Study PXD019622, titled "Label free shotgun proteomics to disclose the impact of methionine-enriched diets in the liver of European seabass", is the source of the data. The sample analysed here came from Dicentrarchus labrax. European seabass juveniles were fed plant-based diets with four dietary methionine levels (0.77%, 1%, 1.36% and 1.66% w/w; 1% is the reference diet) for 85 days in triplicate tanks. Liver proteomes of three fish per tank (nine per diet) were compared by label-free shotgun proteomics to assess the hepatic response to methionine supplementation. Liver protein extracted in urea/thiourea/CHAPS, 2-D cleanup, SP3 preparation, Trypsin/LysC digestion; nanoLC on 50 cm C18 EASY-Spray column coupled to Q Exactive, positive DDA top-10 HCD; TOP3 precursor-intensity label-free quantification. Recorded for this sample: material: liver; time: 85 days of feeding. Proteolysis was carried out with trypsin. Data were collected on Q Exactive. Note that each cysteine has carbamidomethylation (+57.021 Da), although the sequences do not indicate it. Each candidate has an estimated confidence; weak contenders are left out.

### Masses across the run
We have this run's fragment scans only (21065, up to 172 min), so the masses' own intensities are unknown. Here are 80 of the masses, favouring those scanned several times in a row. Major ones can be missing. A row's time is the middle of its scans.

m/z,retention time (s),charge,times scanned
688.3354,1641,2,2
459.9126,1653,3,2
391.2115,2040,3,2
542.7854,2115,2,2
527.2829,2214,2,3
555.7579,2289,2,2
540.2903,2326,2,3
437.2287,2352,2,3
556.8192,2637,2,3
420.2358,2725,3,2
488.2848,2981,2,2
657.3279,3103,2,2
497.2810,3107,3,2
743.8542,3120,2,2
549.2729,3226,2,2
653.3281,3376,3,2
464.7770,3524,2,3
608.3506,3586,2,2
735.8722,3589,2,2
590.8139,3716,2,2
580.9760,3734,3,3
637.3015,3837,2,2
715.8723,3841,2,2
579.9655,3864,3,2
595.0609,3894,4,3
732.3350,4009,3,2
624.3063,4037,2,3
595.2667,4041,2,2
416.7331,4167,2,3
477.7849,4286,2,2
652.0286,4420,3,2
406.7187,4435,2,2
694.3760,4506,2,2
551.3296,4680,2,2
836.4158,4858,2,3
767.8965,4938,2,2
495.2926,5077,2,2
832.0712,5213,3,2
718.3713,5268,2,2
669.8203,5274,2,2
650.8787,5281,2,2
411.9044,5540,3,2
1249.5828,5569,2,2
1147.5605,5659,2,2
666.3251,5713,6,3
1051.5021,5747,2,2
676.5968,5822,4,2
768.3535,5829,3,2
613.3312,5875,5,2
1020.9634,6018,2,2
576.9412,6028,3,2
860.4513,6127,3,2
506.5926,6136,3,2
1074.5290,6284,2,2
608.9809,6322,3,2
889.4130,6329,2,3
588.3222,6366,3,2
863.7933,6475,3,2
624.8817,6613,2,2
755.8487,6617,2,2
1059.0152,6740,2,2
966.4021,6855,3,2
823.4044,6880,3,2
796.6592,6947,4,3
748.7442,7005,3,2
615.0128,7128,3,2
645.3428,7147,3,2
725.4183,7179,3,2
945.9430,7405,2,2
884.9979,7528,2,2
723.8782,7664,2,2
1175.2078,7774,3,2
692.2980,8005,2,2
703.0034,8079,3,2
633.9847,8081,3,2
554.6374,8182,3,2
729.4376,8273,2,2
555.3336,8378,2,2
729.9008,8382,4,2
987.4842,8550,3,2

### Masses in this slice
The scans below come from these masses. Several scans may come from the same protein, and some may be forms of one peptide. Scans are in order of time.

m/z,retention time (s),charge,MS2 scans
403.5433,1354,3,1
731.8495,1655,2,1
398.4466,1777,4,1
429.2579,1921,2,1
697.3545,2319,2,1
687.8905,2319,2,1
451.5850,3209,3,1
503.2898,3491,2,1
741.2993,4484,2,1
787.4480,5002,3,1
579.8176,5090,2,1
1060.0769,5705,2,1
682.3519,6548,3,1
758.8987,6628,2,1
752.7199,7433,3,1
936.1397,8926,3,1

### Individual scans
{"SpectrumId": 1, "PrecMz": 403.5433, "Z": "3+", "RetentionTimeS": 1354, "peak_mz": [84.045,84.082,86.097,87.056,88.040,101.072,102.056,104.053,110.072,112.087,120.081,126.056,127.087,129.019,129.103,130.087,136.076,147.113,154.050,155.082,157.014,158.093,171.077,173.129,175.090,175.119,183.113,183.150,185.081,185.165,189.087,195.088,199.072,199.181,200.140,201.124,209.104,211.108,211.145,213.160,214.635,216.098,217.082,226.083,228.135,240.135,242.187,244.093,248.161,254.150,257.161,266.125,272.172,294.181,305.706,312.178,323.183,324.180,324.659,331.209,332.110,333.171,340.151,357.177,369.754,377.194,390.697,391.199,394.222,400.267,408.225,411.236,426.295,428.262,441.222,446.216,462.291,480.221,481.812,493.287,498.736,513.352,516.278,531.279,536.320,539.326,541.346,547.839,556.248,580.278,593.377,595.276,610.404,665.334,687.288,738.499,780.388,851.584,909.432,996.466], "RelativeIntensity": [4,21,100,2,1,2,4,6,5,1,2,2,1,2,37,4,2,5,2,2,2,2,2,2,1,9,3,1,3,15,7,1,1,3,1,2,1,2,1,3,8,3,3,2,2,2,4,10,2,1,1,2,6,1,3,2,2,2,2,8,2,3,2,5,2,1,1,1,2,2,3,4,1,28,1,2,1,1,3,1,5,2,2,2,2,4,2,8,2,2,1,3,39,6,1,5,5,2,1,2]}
Interpreted peaks: {"147.113": "y1 +K", "294.181": "y2 +F", "408.225": "y3 +N", "536.320": "y4 +K", "780.388": "y6 +DE", "390.697": "y6^2", "909.432": "y7 +E", "996.466": "y8 +S", "498.736": "y8^2", "213.160": "b2 +VI", "129.103": "y1-H2O", "130.087": "y1-NH3", "391.199": "y3-NH3", "324.180": "y5-H2O^2", "446.216": "y7-H2O^2", "185.165": "a2", "332.110": "internal SED", "84.045": "immonium E-H2O", "84.082": "immonium K-NH3", "86.097": "immonium L/I", "87.056": "immonium N", "88.040": "immonium D", "102.056": "immonium E", "120.081": "immonium F"}
Suggested sequence: VISEDEKNFK, 0.99
Another precursor seems to contribute: KGHAVGDIPGVR [z=3] - y1 175.119, b3 323.183, y3 331.209, b4 394.222, y4 428.262, b5 493.287, y5 541.346, b7 665.334

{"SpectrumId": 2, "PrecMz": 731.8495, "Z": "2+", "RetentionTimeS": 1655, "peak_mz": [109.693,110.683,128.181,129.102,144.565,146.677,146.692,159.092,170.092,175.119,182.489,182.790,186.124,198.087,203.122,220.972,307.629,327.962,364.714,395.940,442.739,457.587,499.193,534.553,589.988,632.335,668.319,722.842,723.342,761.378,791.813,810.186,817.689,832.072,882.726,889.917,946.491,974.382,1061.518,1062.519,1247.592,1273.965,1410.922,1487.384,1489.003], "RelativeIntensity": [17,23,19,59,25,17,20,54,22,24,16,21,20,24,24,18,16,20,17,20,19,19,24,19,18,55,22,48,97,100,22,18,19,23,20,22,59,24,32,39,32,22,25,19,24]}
Interpreted peaks: {"175.119": "y1 +R", "632.335": "y5", "761.378": "y6 +E", "946.491": "y8 +GK", "1061.518": "y9 +D", "1247.592": "y10 +W", "198.087": "b2-H2O", "499.193": "b4-H2O", "722.842": "precursor-H2O^2", "723.342": "precursor-NH3^2", "186.124": "internal GK", "159.092": "immonium W", "1062.519": "y9 M+1"}
Suggested sequence: QSWDGKETNIER, 0.99

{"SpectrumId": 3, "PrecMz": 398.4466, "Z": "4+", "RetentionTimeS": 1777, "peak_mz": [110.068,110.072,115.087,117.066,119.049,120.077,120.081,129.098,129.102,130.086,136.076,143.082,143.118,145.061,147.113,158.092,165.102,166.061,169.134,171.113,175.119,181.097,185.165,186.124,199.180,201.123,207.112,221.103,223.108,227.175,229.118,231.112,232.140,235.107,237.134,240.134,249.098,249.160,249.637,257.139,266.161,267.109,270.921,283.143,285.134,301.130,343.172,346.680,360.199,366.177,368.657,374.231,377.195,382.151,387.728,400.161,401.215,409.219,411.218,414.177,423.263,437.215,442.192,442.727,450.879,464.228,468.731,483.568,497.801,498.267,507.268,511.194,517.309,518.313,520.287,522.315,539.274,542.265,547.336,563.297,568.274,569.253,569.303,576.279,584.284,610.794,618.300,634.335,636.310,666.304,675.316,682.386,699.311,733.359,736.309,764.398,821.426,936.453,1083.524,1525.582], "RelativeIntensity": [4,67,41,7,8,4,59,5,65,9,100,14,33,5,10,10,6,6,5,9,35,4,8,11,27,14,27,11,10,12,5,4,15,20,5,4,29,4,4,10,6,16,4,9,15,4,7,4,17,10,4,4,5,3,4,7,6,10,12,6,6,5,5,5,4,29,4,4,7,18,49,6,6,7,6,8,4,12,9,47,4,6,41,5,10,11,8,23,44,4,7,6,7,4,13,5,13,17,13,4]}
Interpreted peaks: {"175.119": "y1 +R", "232.140": "y2 +G", "360.199": "y3 +Q", "507.268": "y4 +F", "636.310": "y5 +E", "764.398": "y6 +K", "821.426": "y7 +G", "411.218": "y7^2", "936.453": "y8 +D", "468.731": "y8^2", "1083.524": "y9 +F", "542.265": "y9^2", "610.794": "y10^2 +H", "675.316": "y11^2 +E", "483.568": "y12^3 +V", "143.082": "b2 +AA", "158.092": "y1-NH3", "343.172": "y3-NH3", "618.300": "y5-H2O", "666.304": "y11-H2O^2", "115.087": "a2", "366.177": "internal VEH", "400.161": "internal HFD", "414.177": "internal EHF", "437.215": "internal AVEH", "110.072": "immonium H", "120.081": "immonium F"}
Suggested sequence: AAVEHFDGKEFQGR, 0.99

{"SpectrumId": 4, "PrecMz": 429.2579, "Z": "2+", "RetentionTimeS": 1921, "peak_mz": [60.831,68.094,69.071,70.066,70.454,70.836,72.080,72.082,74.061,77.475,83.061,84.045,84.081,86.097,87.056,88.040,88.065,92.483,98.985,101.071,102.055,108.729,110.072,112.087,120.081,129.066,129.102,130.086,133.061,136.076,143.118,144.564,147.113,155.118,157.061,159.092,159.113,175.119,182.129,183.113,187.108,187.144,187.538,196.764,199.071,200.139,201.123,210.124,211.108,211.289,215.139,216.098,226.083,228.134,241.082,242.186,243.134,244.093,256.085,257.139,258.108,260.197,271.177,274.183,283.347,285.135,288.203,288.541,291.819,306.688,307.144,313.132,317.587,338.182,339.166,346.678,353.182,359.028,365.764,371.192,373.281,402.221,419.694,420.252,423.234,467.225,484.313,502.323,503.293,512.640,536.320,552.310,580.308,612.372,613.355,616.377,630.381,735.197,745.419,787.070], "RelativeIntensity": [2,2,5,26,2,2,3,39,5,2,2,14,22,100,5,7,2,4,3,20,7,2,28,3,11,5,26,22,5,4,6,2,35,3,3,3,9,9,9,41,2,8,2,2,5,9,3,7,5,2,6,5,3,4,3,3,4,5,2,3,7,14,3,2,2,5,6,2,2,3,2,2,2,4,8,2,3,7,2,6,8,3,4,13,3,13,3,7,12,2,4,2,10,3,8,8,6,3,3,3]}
Interpreted peaks: {"147.113": "y1 +K", "260.197": "y2 +I", "373.281": "y3 +L", "502.323": "y4 +E", "630.381": "y5 +Q", "228.134": "b2 +QV", "129.102": "y1-H2O", "130.086": "y1-NH3", "242.186": "y2-H2O", "484.313": "y4-H2O", "612.372": "y5-H2O", "613.355": "y5-NH3", "306.688": "y5-H2O^2", "210.124": "b2-H2O", "211.108": "b2-NH3", "338.182": "b3-H2O", "339.166": "b3-NH3", "467.225": "b4-H2O", "580.308": "b5-H2O", "101.071": "a1", "200.139": "a2", "420.252": "precursor-H2O^2", "215.139": "internal EL-CO", "243.134": "internal EL", "258.108": "internal QE", "353.182": "internal QEL-H2O", "371.192": "internal QEL", "72.082": "immonium V", "84.045": "immonium E-H2O", "84.081": "immonium K-NH3", "86.097": "immonium L/I", "102.055": "immonium E"}
Suggested sequence: QVQELIK, 0.90

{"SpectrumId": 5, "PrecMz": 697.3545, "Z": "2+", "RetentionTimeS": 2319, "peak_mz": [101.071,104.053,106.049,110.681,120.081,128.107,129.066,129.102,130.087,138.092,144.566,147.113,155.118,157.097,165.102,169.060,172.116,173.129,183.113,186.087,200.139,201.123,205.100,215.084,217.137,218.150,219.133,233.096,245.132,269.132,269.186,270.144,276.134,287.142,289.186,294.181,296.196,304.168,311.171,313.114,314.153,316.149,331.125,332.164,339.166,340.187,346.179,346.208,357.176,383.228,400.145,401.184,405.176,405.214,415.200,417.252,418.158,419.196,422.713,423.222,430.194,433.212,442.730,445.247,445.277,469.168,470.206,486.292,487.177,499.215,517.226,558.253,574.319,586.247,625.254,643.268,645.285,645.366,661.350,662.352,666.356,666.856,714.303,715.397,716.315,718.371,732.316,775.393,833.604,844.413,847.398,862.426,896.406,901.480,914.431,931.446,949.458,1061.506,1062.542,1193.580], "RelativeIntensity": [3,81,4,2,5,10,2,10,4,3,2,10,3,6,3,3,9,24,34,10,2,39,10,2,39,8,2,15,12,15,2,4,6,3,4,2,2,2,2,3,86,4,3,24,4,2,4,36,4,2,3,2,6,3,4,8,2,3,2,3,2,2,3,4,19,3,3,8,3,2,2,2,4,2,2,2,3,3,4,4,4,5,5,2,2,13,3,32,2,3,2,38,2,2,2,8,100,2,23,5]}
Interpreted peaks: {"147.113": "y1 +K", "218.150": "y2 +A", "289.186": "y3 +A", "346.208": "y4 +G", "445.277": "y5 +V", "574.319": "y6 +E", "661.350": "y7 +S", "718.371": "y8 +G", "775.393": "y9 +G", "862.426": "y10 +S", "949.458": "y11 +S", "1062.542": "y12 +I", "1193.580": "y13 +M", "201.123": "b2 +VT", "332.164": "b3 +M", "445.247": "b4 +I", "129.102": "y1-H2O", "130.087": "y1-NH3", "200.139": "y2-H2O", "844.413": "y10-H2O", "422.713": "y10-H2O^2", "931.446": "y11-H2O", "183.113": "b2-H2O", "314.153": "b3-H2O", "173.129": "a2", "304.168": "a3", "417.252": "a4", "101.071": "internal GA-CO", "129.066": "internal GA", "157.097": "internal VG", "205.100": "internal TM-CO", "215.084": "internal TM-H2O", "217.137": "internal MI-CO", "233.096": "internal TM", "245.132": "internal MI", "316.149": "internal SEV", "331.125": "internal GGSE", "346.179": "internal TMI", "357.176": "internal EVGA", "419.196": "internal MISS", "433.212": "internal TMIS", "104.053": "immonium M"}
Suggested sequence: VTMISSGGSEVGAAK, 0.99

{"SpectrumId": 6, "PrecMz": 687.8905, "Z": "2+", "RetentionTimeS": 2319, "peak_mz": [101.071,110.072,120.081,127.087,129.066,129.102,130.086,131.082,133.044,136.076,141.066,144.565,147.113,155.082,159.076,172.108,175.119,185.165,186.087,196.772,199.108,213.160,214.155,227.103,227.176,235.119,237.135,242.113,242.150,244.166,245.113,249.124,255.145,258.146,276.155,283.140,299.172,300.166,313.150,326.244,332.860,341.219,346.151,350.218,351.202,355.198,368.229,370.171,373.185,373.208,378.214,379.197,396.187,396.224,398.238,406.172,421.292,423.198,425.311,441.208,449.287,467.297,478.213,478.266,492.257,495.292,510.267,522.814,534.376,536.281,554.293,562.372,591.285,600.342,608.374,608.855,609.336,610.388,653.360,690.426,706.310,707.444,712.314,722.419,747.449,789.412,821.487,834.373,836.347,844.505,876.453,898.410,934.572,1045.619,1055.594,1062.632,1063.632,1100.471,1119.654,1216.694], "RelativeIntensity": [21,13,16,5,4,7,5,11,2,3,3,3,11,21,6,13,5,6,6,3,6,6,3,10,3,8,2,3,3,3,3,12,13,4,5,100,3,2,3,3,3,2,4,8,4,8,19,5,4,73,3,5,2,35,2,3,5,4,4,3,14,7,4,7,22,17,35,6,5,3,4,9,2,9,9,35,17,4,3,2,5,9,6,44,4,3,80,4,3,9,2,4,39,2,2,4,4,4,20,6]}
Interpreted peaks: {"147.113": "y1 +K", "276.155": "y2 +E", "373.208": "y3 +P", "510.267": "y4 +H", "609.336": "y5 +V", "722.419": "y6 +I", "821.487": "y7 +V", "934.572": "y8 +I", "1062.632": "y9 +Q", "1119.654": "y10 +G", "1216.694": "y11 +P", "608.855": "y11^2", "159.076": "b2 +AS", "313.150": "b4 +PG", "441.208": "b5 +Q", "554.293": "b6 +I", "653.360": "b7 +V", "129.102": "y1-H2O", "130.086": "y1-NH3", "258.146": "y2-H2O", "355.198": "y3-H2O", "492.257": "y4-H2O", "522.814": "y9-H2O^2", "600.342": "y11-NH3^2", "141.066": "b2-H2O", "423.198": "b5-H2O", "536.281": "b6-H2O", "131.082": "a2", "127.087": "internal PG-CO", "155.082": "internal PG", "185.165": "internal IV-CO", "186.087": "internal GQ", "199.108": "internal PE-CO", "213.160": "internal IV", "214.155": "internal QI-CO", "227.103": "internal PE", "235.119": "internal HP", "237.135": "internal VH", "242.113": "internal SPG", "242.150": "internal QI", "283.140": "internal PGQ", "299.172": "internal GQI", "326.244": "internal IVI", "341.219": "internal QIV", "350.218": "internal IVH", "370.171": "internal SPGQ", "396.224": "internal PGQI", "398.238": "internal GQIV", "425.311": "internal IVIV", "449.287": "internal VIVH", "495.292": "internal PGQIV", "608.374": "internal PGQIVI", "101.071": "immonium Q", "110.072": "immonium H", "1063.632": "y9 M+1"}
Suggested sequence: ASPGQIVIVHPEK, 0.99
Another precursor seems to contribute: FEDSSVAYSEDK [z=2] - y4 478.213, y6 712.314, y8 898.410, y10 1100.471

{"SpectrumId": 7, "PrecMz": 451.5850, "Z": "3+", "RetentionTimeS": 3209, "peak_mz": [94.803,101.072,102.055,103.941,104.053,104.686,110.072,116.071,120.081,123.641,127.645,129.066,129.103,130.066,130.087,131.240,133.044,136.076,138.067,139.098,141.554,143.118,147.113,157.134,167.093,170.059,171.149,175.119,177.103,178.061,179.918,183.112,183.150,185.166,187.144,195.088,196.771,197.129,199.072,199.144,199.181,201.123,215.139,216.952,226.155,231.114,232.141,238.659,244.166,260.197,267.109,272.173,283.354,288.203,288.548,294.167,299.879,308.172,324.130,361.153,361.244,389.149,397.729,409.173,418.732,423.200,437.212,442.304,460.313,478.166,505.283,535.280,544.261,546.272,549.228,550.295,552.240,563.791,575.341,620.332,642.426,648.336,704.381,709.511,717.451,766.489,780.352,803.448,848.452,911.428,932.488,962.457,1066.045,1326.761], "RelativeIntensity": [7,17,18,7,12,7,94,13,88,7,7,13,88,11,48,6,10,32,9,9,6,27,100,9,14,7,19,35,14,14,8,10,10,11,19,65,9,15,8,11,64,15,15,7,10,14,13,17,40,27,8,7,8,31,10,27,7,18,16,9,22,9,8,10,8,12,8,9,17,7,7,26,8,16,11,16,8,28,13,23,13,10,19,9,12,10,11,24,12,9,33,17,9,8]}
Interpreted peaks: {"147.113": "y1 +K", "260.197": "y2 +I", "361.244": "y3 +T", "460.313": "y4 +V", "575.341": "y5 +D", "704.381": "y6 +E", "803.448": "y7 +V", "932.488": "y8 +E", "535.280": "y9^2 +H", "563.791": "y10^2 +G", "620.332": "y11^2 +L", "550.295": "b5", "129.103": "y1-H2O", "130.087": "y1-NH3", "442.304": "y4-H2O", "199.181": "a2", "308.172": "internal LGH", "324.130": "internal GHE", "423.200": "internal GHEV", "437.212": "internal LGHE", "102.055": "immonium E", "110.072": "immonium H"}
Suggested sequence: LLGHEVEDVTIK, 0.99

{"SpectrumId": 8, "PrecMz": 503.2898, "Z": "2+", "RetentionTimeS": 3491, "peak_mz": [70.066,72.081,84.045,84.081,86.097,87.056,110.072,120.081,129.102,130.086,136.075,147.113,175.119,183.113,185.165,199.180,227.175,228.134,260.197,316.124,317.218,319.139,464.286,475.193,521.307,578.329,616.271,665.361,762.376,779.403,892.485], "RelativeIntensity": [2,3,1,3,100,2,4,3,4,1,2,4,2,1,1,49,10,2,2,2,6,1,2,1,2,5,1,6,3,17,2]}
Interpreted peaks: {"147.113": "y1 +K", "260.197": "y2 +L", "317.218": "y3 +G", "464.286": "y4 +F", "521.307": "y5 +G", "578.329": "y6 +G", "665.361": "y7 +S", "779.403": "y8 +N", "892.485": "y9 +I", "227.175": "b2 +II", "129.102": "y1-H2O", "130.086": "y1-NH3", "762.376": "y8-NH3", "199.180": "a2", "228.134": "internal IN", "316.124": "internal NSGG", "319.139": "internal GGFG", "84.081": "immonium K-NH3", "86.097": "immonium L/I", "87.056": "immonium N", "120.081": "immonium F"}
Suggested sequence: IINSGGFGLK, 0.99

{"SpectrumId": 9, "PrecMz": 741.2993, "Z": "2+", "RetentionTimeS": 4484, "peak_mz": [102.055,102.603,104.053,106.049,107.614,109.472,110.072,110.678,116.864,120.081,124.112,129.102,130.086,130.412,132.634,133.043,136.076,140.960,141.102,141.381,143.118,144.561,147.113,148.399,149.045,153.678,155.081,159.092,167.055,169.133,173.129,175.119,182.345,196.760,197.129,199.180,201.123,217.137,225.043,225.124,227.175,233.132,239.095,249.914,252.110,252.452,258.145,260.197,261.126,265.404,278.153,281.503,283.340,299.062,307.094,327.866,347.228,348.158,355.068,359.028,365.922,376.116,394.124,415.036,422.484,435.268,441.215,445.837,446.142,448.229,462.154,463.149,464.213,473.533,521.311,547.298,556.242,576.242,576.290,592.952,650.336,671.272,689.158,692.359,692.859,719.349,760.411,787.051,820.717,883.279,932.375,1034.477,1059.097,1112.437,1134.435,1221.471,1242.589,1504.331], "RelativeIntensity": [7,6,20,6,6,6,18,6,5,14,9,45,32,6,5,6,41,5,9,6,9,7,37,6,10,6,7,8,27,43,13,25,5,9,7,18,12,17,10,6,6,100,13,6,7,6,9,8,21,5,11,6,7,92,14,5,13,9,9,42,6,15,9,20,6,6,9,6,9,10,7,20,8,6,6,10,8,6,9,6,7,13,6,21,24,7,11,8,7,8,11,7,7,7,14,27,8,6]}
Interpreted peaks: {"147.113": "y1 +K", "278.153": "y2 +M", "441.215": "y3 +Y", "556.242": "y4 +D", "671.272": "y5 +D", "932.375": "y7 +NF", "1134.435": "y9 +SD", "1221.471": "y10 +S", "261.126": "b2 +M[Oxidation]I", "348.158": "b3 +S", "129.102": "y1-H2O", "130.086": "y1-NH3", "197.129": "b2-CH4SO", "233.132": "a2", "394.124": "internal DDY", "104.053": "immonium M", "120.081": "immonium F", "136.076": "immonium Y"}
Suggested sequence: M[Oxidation]ISSDNFDDYMK, 0.99

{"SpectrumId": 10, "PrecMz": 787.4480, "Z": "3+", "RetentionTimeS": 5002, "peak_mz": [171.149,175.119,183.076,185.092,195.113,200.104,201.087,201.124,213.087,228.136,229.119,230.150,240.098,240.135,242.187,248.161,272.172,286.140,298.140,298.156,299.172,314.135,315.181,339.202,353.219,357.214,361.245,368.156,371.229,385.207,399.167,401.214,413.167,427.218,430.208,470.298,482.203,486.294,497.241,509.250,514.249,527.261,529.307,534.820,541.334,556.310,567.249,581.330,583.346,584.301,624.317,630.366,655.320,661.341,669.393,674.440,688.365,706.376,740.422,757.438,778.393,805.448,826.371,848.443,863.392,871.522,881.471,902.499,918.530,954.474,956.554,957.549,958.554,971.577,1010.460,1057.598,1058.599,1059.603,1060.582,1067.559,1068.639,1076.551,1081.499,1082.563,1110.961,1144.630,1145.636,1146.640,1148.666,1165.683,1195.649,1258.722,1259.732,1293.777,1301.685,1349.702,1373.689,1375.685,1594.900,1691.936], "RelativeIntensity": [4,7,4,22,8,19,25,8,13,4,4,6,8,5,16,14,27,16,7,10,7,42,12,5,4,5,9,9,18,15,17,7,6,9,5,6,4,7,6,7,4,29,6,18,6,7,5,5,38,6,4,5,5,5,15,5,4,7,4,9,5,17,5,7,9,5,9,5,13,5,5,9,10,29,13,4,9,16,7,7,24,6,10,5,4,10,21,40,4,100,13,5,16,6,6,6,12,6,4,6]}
Interpreted peaks: {"248.161": "y2 +TK", "361.245": "y3 +L", "674.440": "y6 +TLV", "971.577": "y9 +PEA", "486.294": "y9^2", "1068.639": "y10 +P", "534.820": "y10^2", "1165.683": "y11 +P", "583.346": "y11^2", "1293.777": "y12 +K", "1691.936": "y15 +PDW", "242.187": "b2 +IK", "371.229": "b3 +E", "470.298": "b4 +V", "541.334": "b5 +A", "669.393": "b6 +Q", "881.471": "b8 +PD", "1067.559": "b9 +W", "1195.649": "b10 +K", "230.150": "y2-H2O", "1148.666": "y11-NH3", "353.219": "b3-H2O", "298.140": "internal PEA", "299.172": "internal VAQ", "339.202": "internal KEV-H2O", "357.214": "internal KEV", "399.167": "internal PDW", "430.208": "internal DWK", "527.261": "internal PDWK", "624.317": "internal PDWKP"}
Suggested sequence: IKEVAQPDWKPPPEATLVLTK, 0.99

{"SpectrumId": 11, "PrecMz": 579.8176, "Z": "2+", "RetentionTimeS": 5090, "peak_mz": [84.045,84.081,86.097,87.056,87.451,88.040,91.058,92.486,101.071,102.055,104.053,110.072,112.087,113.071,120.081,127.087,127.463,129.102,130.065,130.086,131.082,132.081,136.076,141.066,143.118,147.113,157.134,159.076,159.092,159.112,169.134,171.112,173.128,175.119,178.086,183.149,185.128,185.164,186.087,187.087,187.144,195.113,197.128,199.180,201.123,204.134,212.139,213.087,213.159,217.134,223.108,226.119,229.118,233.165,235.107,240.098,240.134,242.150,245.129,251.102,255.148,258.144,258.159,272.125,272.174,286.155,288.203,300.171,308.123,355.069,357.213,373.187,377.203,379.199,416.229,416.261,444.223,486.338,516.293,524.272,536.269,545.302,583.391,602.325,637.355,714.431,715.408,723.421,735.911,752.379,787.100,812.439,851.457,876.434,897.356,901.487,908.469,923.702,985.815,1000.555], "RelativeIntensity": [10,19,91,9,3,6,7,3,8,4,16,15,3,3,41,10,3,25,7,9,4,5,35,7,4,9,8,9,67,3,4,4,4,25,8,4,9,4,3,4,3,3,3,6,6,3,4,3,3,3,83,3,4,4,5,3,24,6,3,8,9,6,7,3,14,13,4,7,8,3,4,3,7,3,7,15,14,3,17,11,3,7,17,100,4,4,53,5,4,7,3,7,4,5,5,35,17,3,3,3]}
Interpreted peaks: {"175.119": "y1 +R", "416.261": "y3 +LQ", "545.302": "y4 +E", "602.325": "y5 +G", "715.408": "y6 +L", "901.487": "y7 +W", "1000.555": "y8 +V", "159.076": "b2 +AS", "258.144": "b3 +V", "444.223": "b4 +W", "141.066": "b2-H2O", "240.134": "b3-H2O", "131.082": "a2", "416.229": "a4", "143.118": "internal LG-CO", "171.112": "internal LG", "242.150": "internal LQ", "258.159": "internal VW-CO", "272.174": "internal WL-CO", "286.155": "internal VW", "300.171": "internal WL", "373.187": "internal SVW", "84.045": "immonium E-H2O", "86.097": "immonium L/I", "101.071": "immonium Q", "102.055": "immonium E", "112.087": "immonium R-NH3", "159.092": "immonium W"}
Suggested sequence: ASVWLGELQR, 0.99

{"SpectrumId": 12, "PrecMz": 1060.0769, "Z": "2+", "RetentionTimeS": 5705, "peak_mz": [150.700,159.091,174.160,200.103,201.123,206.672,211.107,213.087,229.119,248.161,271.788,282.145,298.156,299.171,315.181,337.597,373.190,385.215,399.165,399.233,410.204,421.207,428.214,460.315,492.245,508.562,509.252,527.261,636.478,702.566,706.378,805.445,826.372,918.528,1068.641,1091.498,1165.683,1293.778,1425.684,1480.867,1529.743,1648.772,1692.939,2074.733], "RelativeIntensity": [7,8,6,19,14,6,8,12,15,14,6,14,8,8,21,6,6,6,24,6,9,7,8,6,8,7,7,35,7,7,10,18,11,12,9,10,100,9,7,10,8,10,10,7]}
Against scan 10, the neutral mass is about 241.18 Da lighter. The peaks in common include scan 10's y2, y11 and y12. Moved by the same mass: scan 10's b4 to 229.119 (b2 here), b6 to 428.214 (b4 here), b9 to 826.372 (b7 here).
Interpreted peaks: {"248.161": "y2 +TK", "460.315": "y4 +VL", "1165.683": "y11", "1293.778": "y12 +K", "229.119": "b2 +EV", "428.214": "b4 +AQ", "826.372": "b7 +PDW", "211.107": "b2-H2O", "282.145": "b3-H2O", "410.204": "b4-H2O", "201.123": "a2", "200.103": "internal AQ", "213.087": "internal PD", "299.171": "internal VAQ", "315.181": "internal WK", "399.165": "internal PDW", "421.207": "internal PPPE", "492.245": "internal PPPEA", "527.261": "internal PDWK", "159.091": "immonium W"}
Suggested sequence: EVAQPDWKPPPEATLVLTK, 0.90

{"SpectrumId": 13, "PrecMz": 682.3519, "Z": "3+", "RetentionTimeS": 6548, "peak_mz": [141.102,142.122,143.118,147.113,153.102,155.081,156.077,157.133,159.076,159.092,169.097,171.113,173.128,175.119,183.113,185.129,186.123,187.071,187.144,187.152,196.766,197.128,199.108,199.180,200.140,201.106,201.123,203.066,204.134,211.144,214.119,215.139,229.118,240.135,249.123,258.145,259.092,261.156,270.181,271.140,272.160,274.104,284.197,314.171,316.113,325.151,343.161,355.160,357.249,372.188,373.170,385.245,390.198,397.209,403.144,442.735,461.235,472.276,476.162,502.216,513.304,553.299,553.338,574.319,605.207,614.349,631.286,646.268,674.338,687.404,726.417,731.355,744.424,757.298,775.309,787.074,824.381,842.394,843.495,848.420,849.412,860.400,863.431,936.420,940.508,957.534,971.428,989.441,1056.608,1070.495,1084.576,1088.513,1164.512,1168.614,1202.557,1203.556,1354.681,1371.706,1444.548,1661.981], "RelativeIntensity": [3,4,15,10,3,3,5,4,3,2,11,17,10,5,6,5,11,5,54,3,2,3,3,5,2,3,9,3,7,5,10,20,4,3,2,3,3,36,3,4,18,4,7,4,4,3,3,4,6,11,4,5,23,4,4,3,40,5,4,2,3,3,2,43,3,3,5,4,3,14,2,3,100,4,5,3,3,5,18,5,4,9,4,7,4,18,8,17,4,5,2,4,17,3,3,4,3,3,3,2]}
Interpreted peaks: {"147.113": "y1 +K", "204.134": "y2 +G", "261.156": "y3 +G", "390.198": "y4 +E", "461.235": "y5 +A", "574.319": "y6 +L", "687.404": "y7 +I", "744.424": "y8 +G", "843.495": "y9 +V", "957.534": "y10 +N", "1056.608": "y11 +V", "1371.706": "y14 +GEE", "215.139": "b2 +TL", "272.160": "b3 +G", "385.245": "b4 +L", "472.276": "b5 +S", "674.338": "b7 +DS", "731.355": "b8 +G", "860.400": "b9 +E", "989.441": "b10 +E", "1088.513": "b11 +V", "1202.557": "b12 +N", "186.123": "y2-H2O", "372.188": "y4-H2O", "373.170": "y4-NH3", "726.417": "y8-H2O", "940.508": "y10-NH3", "1168.614": "y12-NH3", "1354.681": "y14-NH3", "197.128": "b2-H2O", "842.394": "b9-H2O", "971.428": "b10-H2O", "1070.495": "b11-H2O", "187.144": "a2", "357.249": "a4", "143.118": "internal LG-CO", "157.133": "internal LA-CO", "159.076": "internal GE-CO", "171.113": "internal LG", "173.128": "internal LS-CO", "183.113": "internal LS-H2O", "185.129": "internal LA", "187.071": "internal GE", "201.123": "internal LS", "203.066": "internal SD", "214.119": "internal VN", "229.118": "internal EV", "240.135": "internal GLS-H2O", "258.145": "internal GLS", "259.092": "internal EE", "270.181": "internal VGI", "271.140": "internal NVG", "274.104": "internal SGE", "284.197": "internal LGL", "314.171": "internal LAE", "316.113": "internal GEE", "325.151": "internal EVN-H2O", "343.161": "internal EVN", "403.144": "internal SGEE", "1203.556": "b12 M+1"}
Suggested sequence: TLGLSDSGEEVNVGILAEGGK, 0.99

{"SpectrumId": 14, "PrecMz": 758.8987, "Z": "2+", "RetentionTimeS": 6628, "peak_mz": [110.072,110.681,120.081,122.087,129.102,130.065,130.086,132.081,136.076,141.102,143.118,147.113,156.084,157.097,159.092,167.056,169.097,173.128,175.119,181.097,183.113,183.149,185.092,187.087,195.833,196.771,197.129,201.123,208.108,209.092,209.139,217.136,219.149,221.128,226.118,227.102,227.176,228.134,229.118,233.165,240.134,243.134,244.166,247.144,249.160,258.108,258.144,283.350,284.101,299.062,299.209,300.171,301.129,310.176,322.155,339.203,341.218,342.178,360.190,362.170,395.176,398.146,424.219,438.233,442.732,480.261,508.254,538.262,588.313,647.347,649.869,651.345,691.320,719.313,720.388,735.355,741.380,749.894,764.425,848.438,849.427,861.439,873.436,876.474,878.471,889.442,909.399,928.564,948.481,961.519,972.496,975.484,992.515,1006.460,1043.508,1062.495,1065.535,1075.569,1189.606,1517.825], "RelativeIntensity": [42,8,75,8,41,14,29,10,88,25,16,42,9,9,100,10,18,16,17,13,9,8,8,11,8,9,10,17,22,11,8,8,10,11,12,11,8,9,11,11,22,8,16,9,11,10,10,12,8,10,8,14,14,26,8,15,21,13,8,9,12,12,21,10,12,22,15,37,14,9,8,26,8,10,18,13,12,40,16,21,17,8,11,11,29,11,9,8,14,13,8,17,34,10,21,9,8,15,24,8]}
Interpreted peaks: {"147.113": "y1 +K", "310.176": "y2 +Y", "424.219": "y3 +N", "538.262": "y4 +N", "651.345": "y5 +L", "764.425": "y6 +L", "878.471": "y7 +N", "992.515": "y8 +N", "226.118": "b2 +QP", "339.203": "b3 +L", "129.102": "y1-H2O", "130.086": "y1-NH3", "861.439": "y7-NH3", "975.484": "y8-NH3", "208.108": "b2-H2O", "209.092": "b2-NH3", "508.254": "b4-NH3", "735.355": "b6-H2O", "848.438": "b7-H2O", "849.427": "b7-NH3", "961.519": "b8-H2O", "1075.569": "b9-H2O", "1189.606": "b10-H2O", "749.894": "precursor-H2O^2", "227.176": "internal LL", "228.134": "internal NL", "300.171": "internal LW", "301.129": "internal WN", "341.218": "internal NLL", "342.178": "internal NNL", "136.076": "immonium Y", "159.092": "immonium W"}
Suggested sequence: QPLWNNLLNNYK, 0.99

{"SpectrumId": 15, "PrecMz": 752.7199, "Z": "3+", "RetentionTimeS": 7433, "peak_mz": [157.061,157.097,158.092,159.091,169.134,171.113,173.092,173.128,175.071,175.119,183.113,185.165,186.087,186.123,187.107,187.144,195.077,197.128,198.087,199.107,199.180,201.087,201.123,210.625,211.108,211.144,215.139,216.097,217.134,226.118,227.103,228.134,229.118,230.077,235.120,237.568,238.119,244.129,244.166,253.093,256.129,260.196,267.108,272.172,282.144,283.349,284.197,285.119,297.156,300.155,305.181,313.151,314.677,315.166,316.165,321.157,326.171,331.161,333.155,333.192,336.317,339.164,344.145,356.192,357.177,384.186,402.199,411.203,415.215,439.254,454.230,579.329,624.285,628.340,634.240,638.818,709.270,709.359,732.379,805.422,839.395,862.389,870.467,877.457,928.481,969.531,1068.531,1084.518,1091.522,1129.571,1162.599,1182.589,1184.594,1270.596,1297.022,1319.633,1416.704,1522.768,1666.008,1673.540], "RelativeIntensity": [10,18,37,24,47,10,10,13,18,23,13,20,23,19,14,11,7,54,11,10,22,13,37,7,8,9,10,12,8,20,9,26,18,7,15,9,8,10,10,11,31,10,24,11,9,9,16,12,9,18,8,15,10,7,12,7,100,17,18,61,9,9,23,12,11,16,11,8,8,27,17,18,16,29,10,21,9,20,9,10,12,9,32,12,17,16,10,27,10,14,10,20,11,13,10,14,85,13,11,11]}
Interpreted peaks: {"333.192": "y2 +WK", "579.329": "y4 +FV", "1182.589": "y9", "1416.704": "y11 +PH", "175.071": "b2 +SS", "331.161": "b4 +VG", "402.199": "b5 +A", "316.165": "y2-NH3", "339.164": "y5-NH3^2", "157.061": "b2-H2O", "256.129": "b3-H2O", "313.151": "b4-H2O", "384.186": "b5-H2O", "226.118": "internal GAP", "228.134": "internal VGA", "244.129": "internal SVG", "315.166": "internal SVGA", "326.171": "internal PVE", "439.254": "internal PVEI", "624.285": "internal PHNFQ", "159.091": "immonium W"}
Suggested sequence: SSVGAPVEIPHNFQVDFVWK, 0.99

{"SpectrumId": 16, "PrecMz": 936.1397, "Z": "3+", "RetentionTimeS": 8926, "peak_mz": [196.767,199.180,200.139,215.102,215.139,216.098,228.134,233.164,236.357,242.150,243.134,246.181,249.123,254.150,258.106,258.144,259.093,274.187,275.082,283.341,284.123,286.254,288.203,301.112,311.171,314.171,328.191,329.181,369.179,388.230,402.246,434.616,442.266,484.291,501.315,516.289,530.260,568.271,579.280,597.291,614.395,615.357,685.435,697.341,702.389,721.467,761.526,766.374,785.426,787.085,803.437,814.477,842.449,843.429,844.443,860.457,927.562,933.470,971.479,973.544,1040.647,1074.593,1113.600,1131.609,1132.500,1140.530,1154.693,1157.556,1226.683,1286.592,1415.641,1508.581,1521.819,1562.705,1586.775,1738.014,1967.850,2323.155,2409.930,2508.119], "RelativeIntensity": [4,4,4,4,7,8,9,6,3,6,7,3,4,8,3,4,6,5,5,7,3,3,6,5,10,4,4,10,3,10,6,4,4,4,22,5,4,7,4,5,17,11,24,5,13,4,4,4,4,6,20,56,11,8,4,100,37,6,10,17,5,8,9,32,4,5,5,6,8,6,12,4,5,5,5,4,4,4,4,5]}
Interpreted peaks: {"274.187": "y2 +VR", "388.230": "y3 +N", "516.289": "y4 +Q", "615.357": "y5 +V", "702.389": "y6 +S", "803.437": "y7 +T", "860.457": "y8 +G", "973.544": "y9 +I", "1074.593": "y10 +T", "1131.609": "y11 +G", "258.144": "b3 +LGS", "843.429": "b8", "971.479": "b9 +Q", "1157.556": "b10 +W", "1286.592": "b11 +E", "1415.641": "b12 +E", "1562.705": "b13 +F", "785.426": "y7-H2O", "842.449": "y8-H2O", "1113.600": "y11-H2O", "1226.683": "y12-H2O", "369.179": "b4-H2O", "597.291": "b6-NH3", "1140.530": "b10-NH3", "200.139": "internal NL-CO", "215.139": "internal LT", "228.134": "internal NL", "259.093": "internal EE", "311.171": "internal NLT-H2O", "329.181": "internal NLT"}
Suggested sequence: LGSENLTQQWEEFLGTIGTSVQNVR, 0.99

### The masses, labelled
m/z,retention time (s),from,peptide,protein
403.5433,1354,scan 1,VISEDEKNFK,rpl13
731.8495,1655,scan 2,QSWDGKETNIER,Cellular retinoic acid-binding protein 1 (A0A8C4HPY6)
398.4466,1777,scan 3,AAVEHFDGKEFQGR,ewsr1b
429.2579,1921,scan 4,QVQELIK,PDIA4
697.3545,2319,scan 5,VTMISSGGSEVGAAK,Flotillin (A0A8C4DMV7)
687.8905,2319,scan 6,ASPGQIVIVHPEK,PDIA4
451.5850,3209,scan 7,LLGHEVEDVTIK,ATP-dependent helicase RENT1 (A0A8C4NTP6)
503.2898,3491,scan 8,IINSGGFGLK,slc25a21
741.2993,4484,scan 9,M[Oxidation]ISSDNFDDYMK,Cellular retinoic acid-binding protein 1 (A0A8C4HPY6)
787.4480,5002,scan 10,IKEVAQPDWKPPPEATLVLTK,PDIA4
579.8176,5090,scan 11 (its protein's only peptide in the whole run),ASVWLGELQR,Transportin-3 (A0A8C4I2U3) (rests on one peptide)
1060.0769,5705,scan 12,EVAQPDWKPPPEATLVLTK,PDIA4
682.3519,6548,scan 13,TLGLSDSGEEVNVGILAEGGK,PDIA4
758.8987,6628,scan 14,QPLWNNLLNNYK,ATP-dependent helicase RENT1 (A0A8C4NTP6)
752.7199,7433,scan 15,SSVGAPVEIPHNFQVDFVWK,ATP-dependent helicase RENT1 (A0A8C4NTP6)
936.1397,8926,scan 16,LGSENLTQQWEEFLGTIGTSVQNVR,appl1

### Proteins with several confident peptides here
- Scans 2 and 9: 2 peptides of Cellular retinoic acid-binding protein 1 (A0A8C4HPY6). These scans cover residues 85-96 and 171-182 of its 208 residues.
- Scans 4, 6, 10, 12 and 13: 5 peptides of Protein disulfide-isomerase A4 (PDIA4, E6ZII6). These scans cover residues 162-182, 293-299, 348-360 and 462-482 of its 643 residues.
- Scans 7, 14 and 15: 3 peptides of ATP-dependent helicase RENT1 (A0A8C4NTP6). These scans cover residues 397-416, 445-456 and 882-893 of its 1120 residues.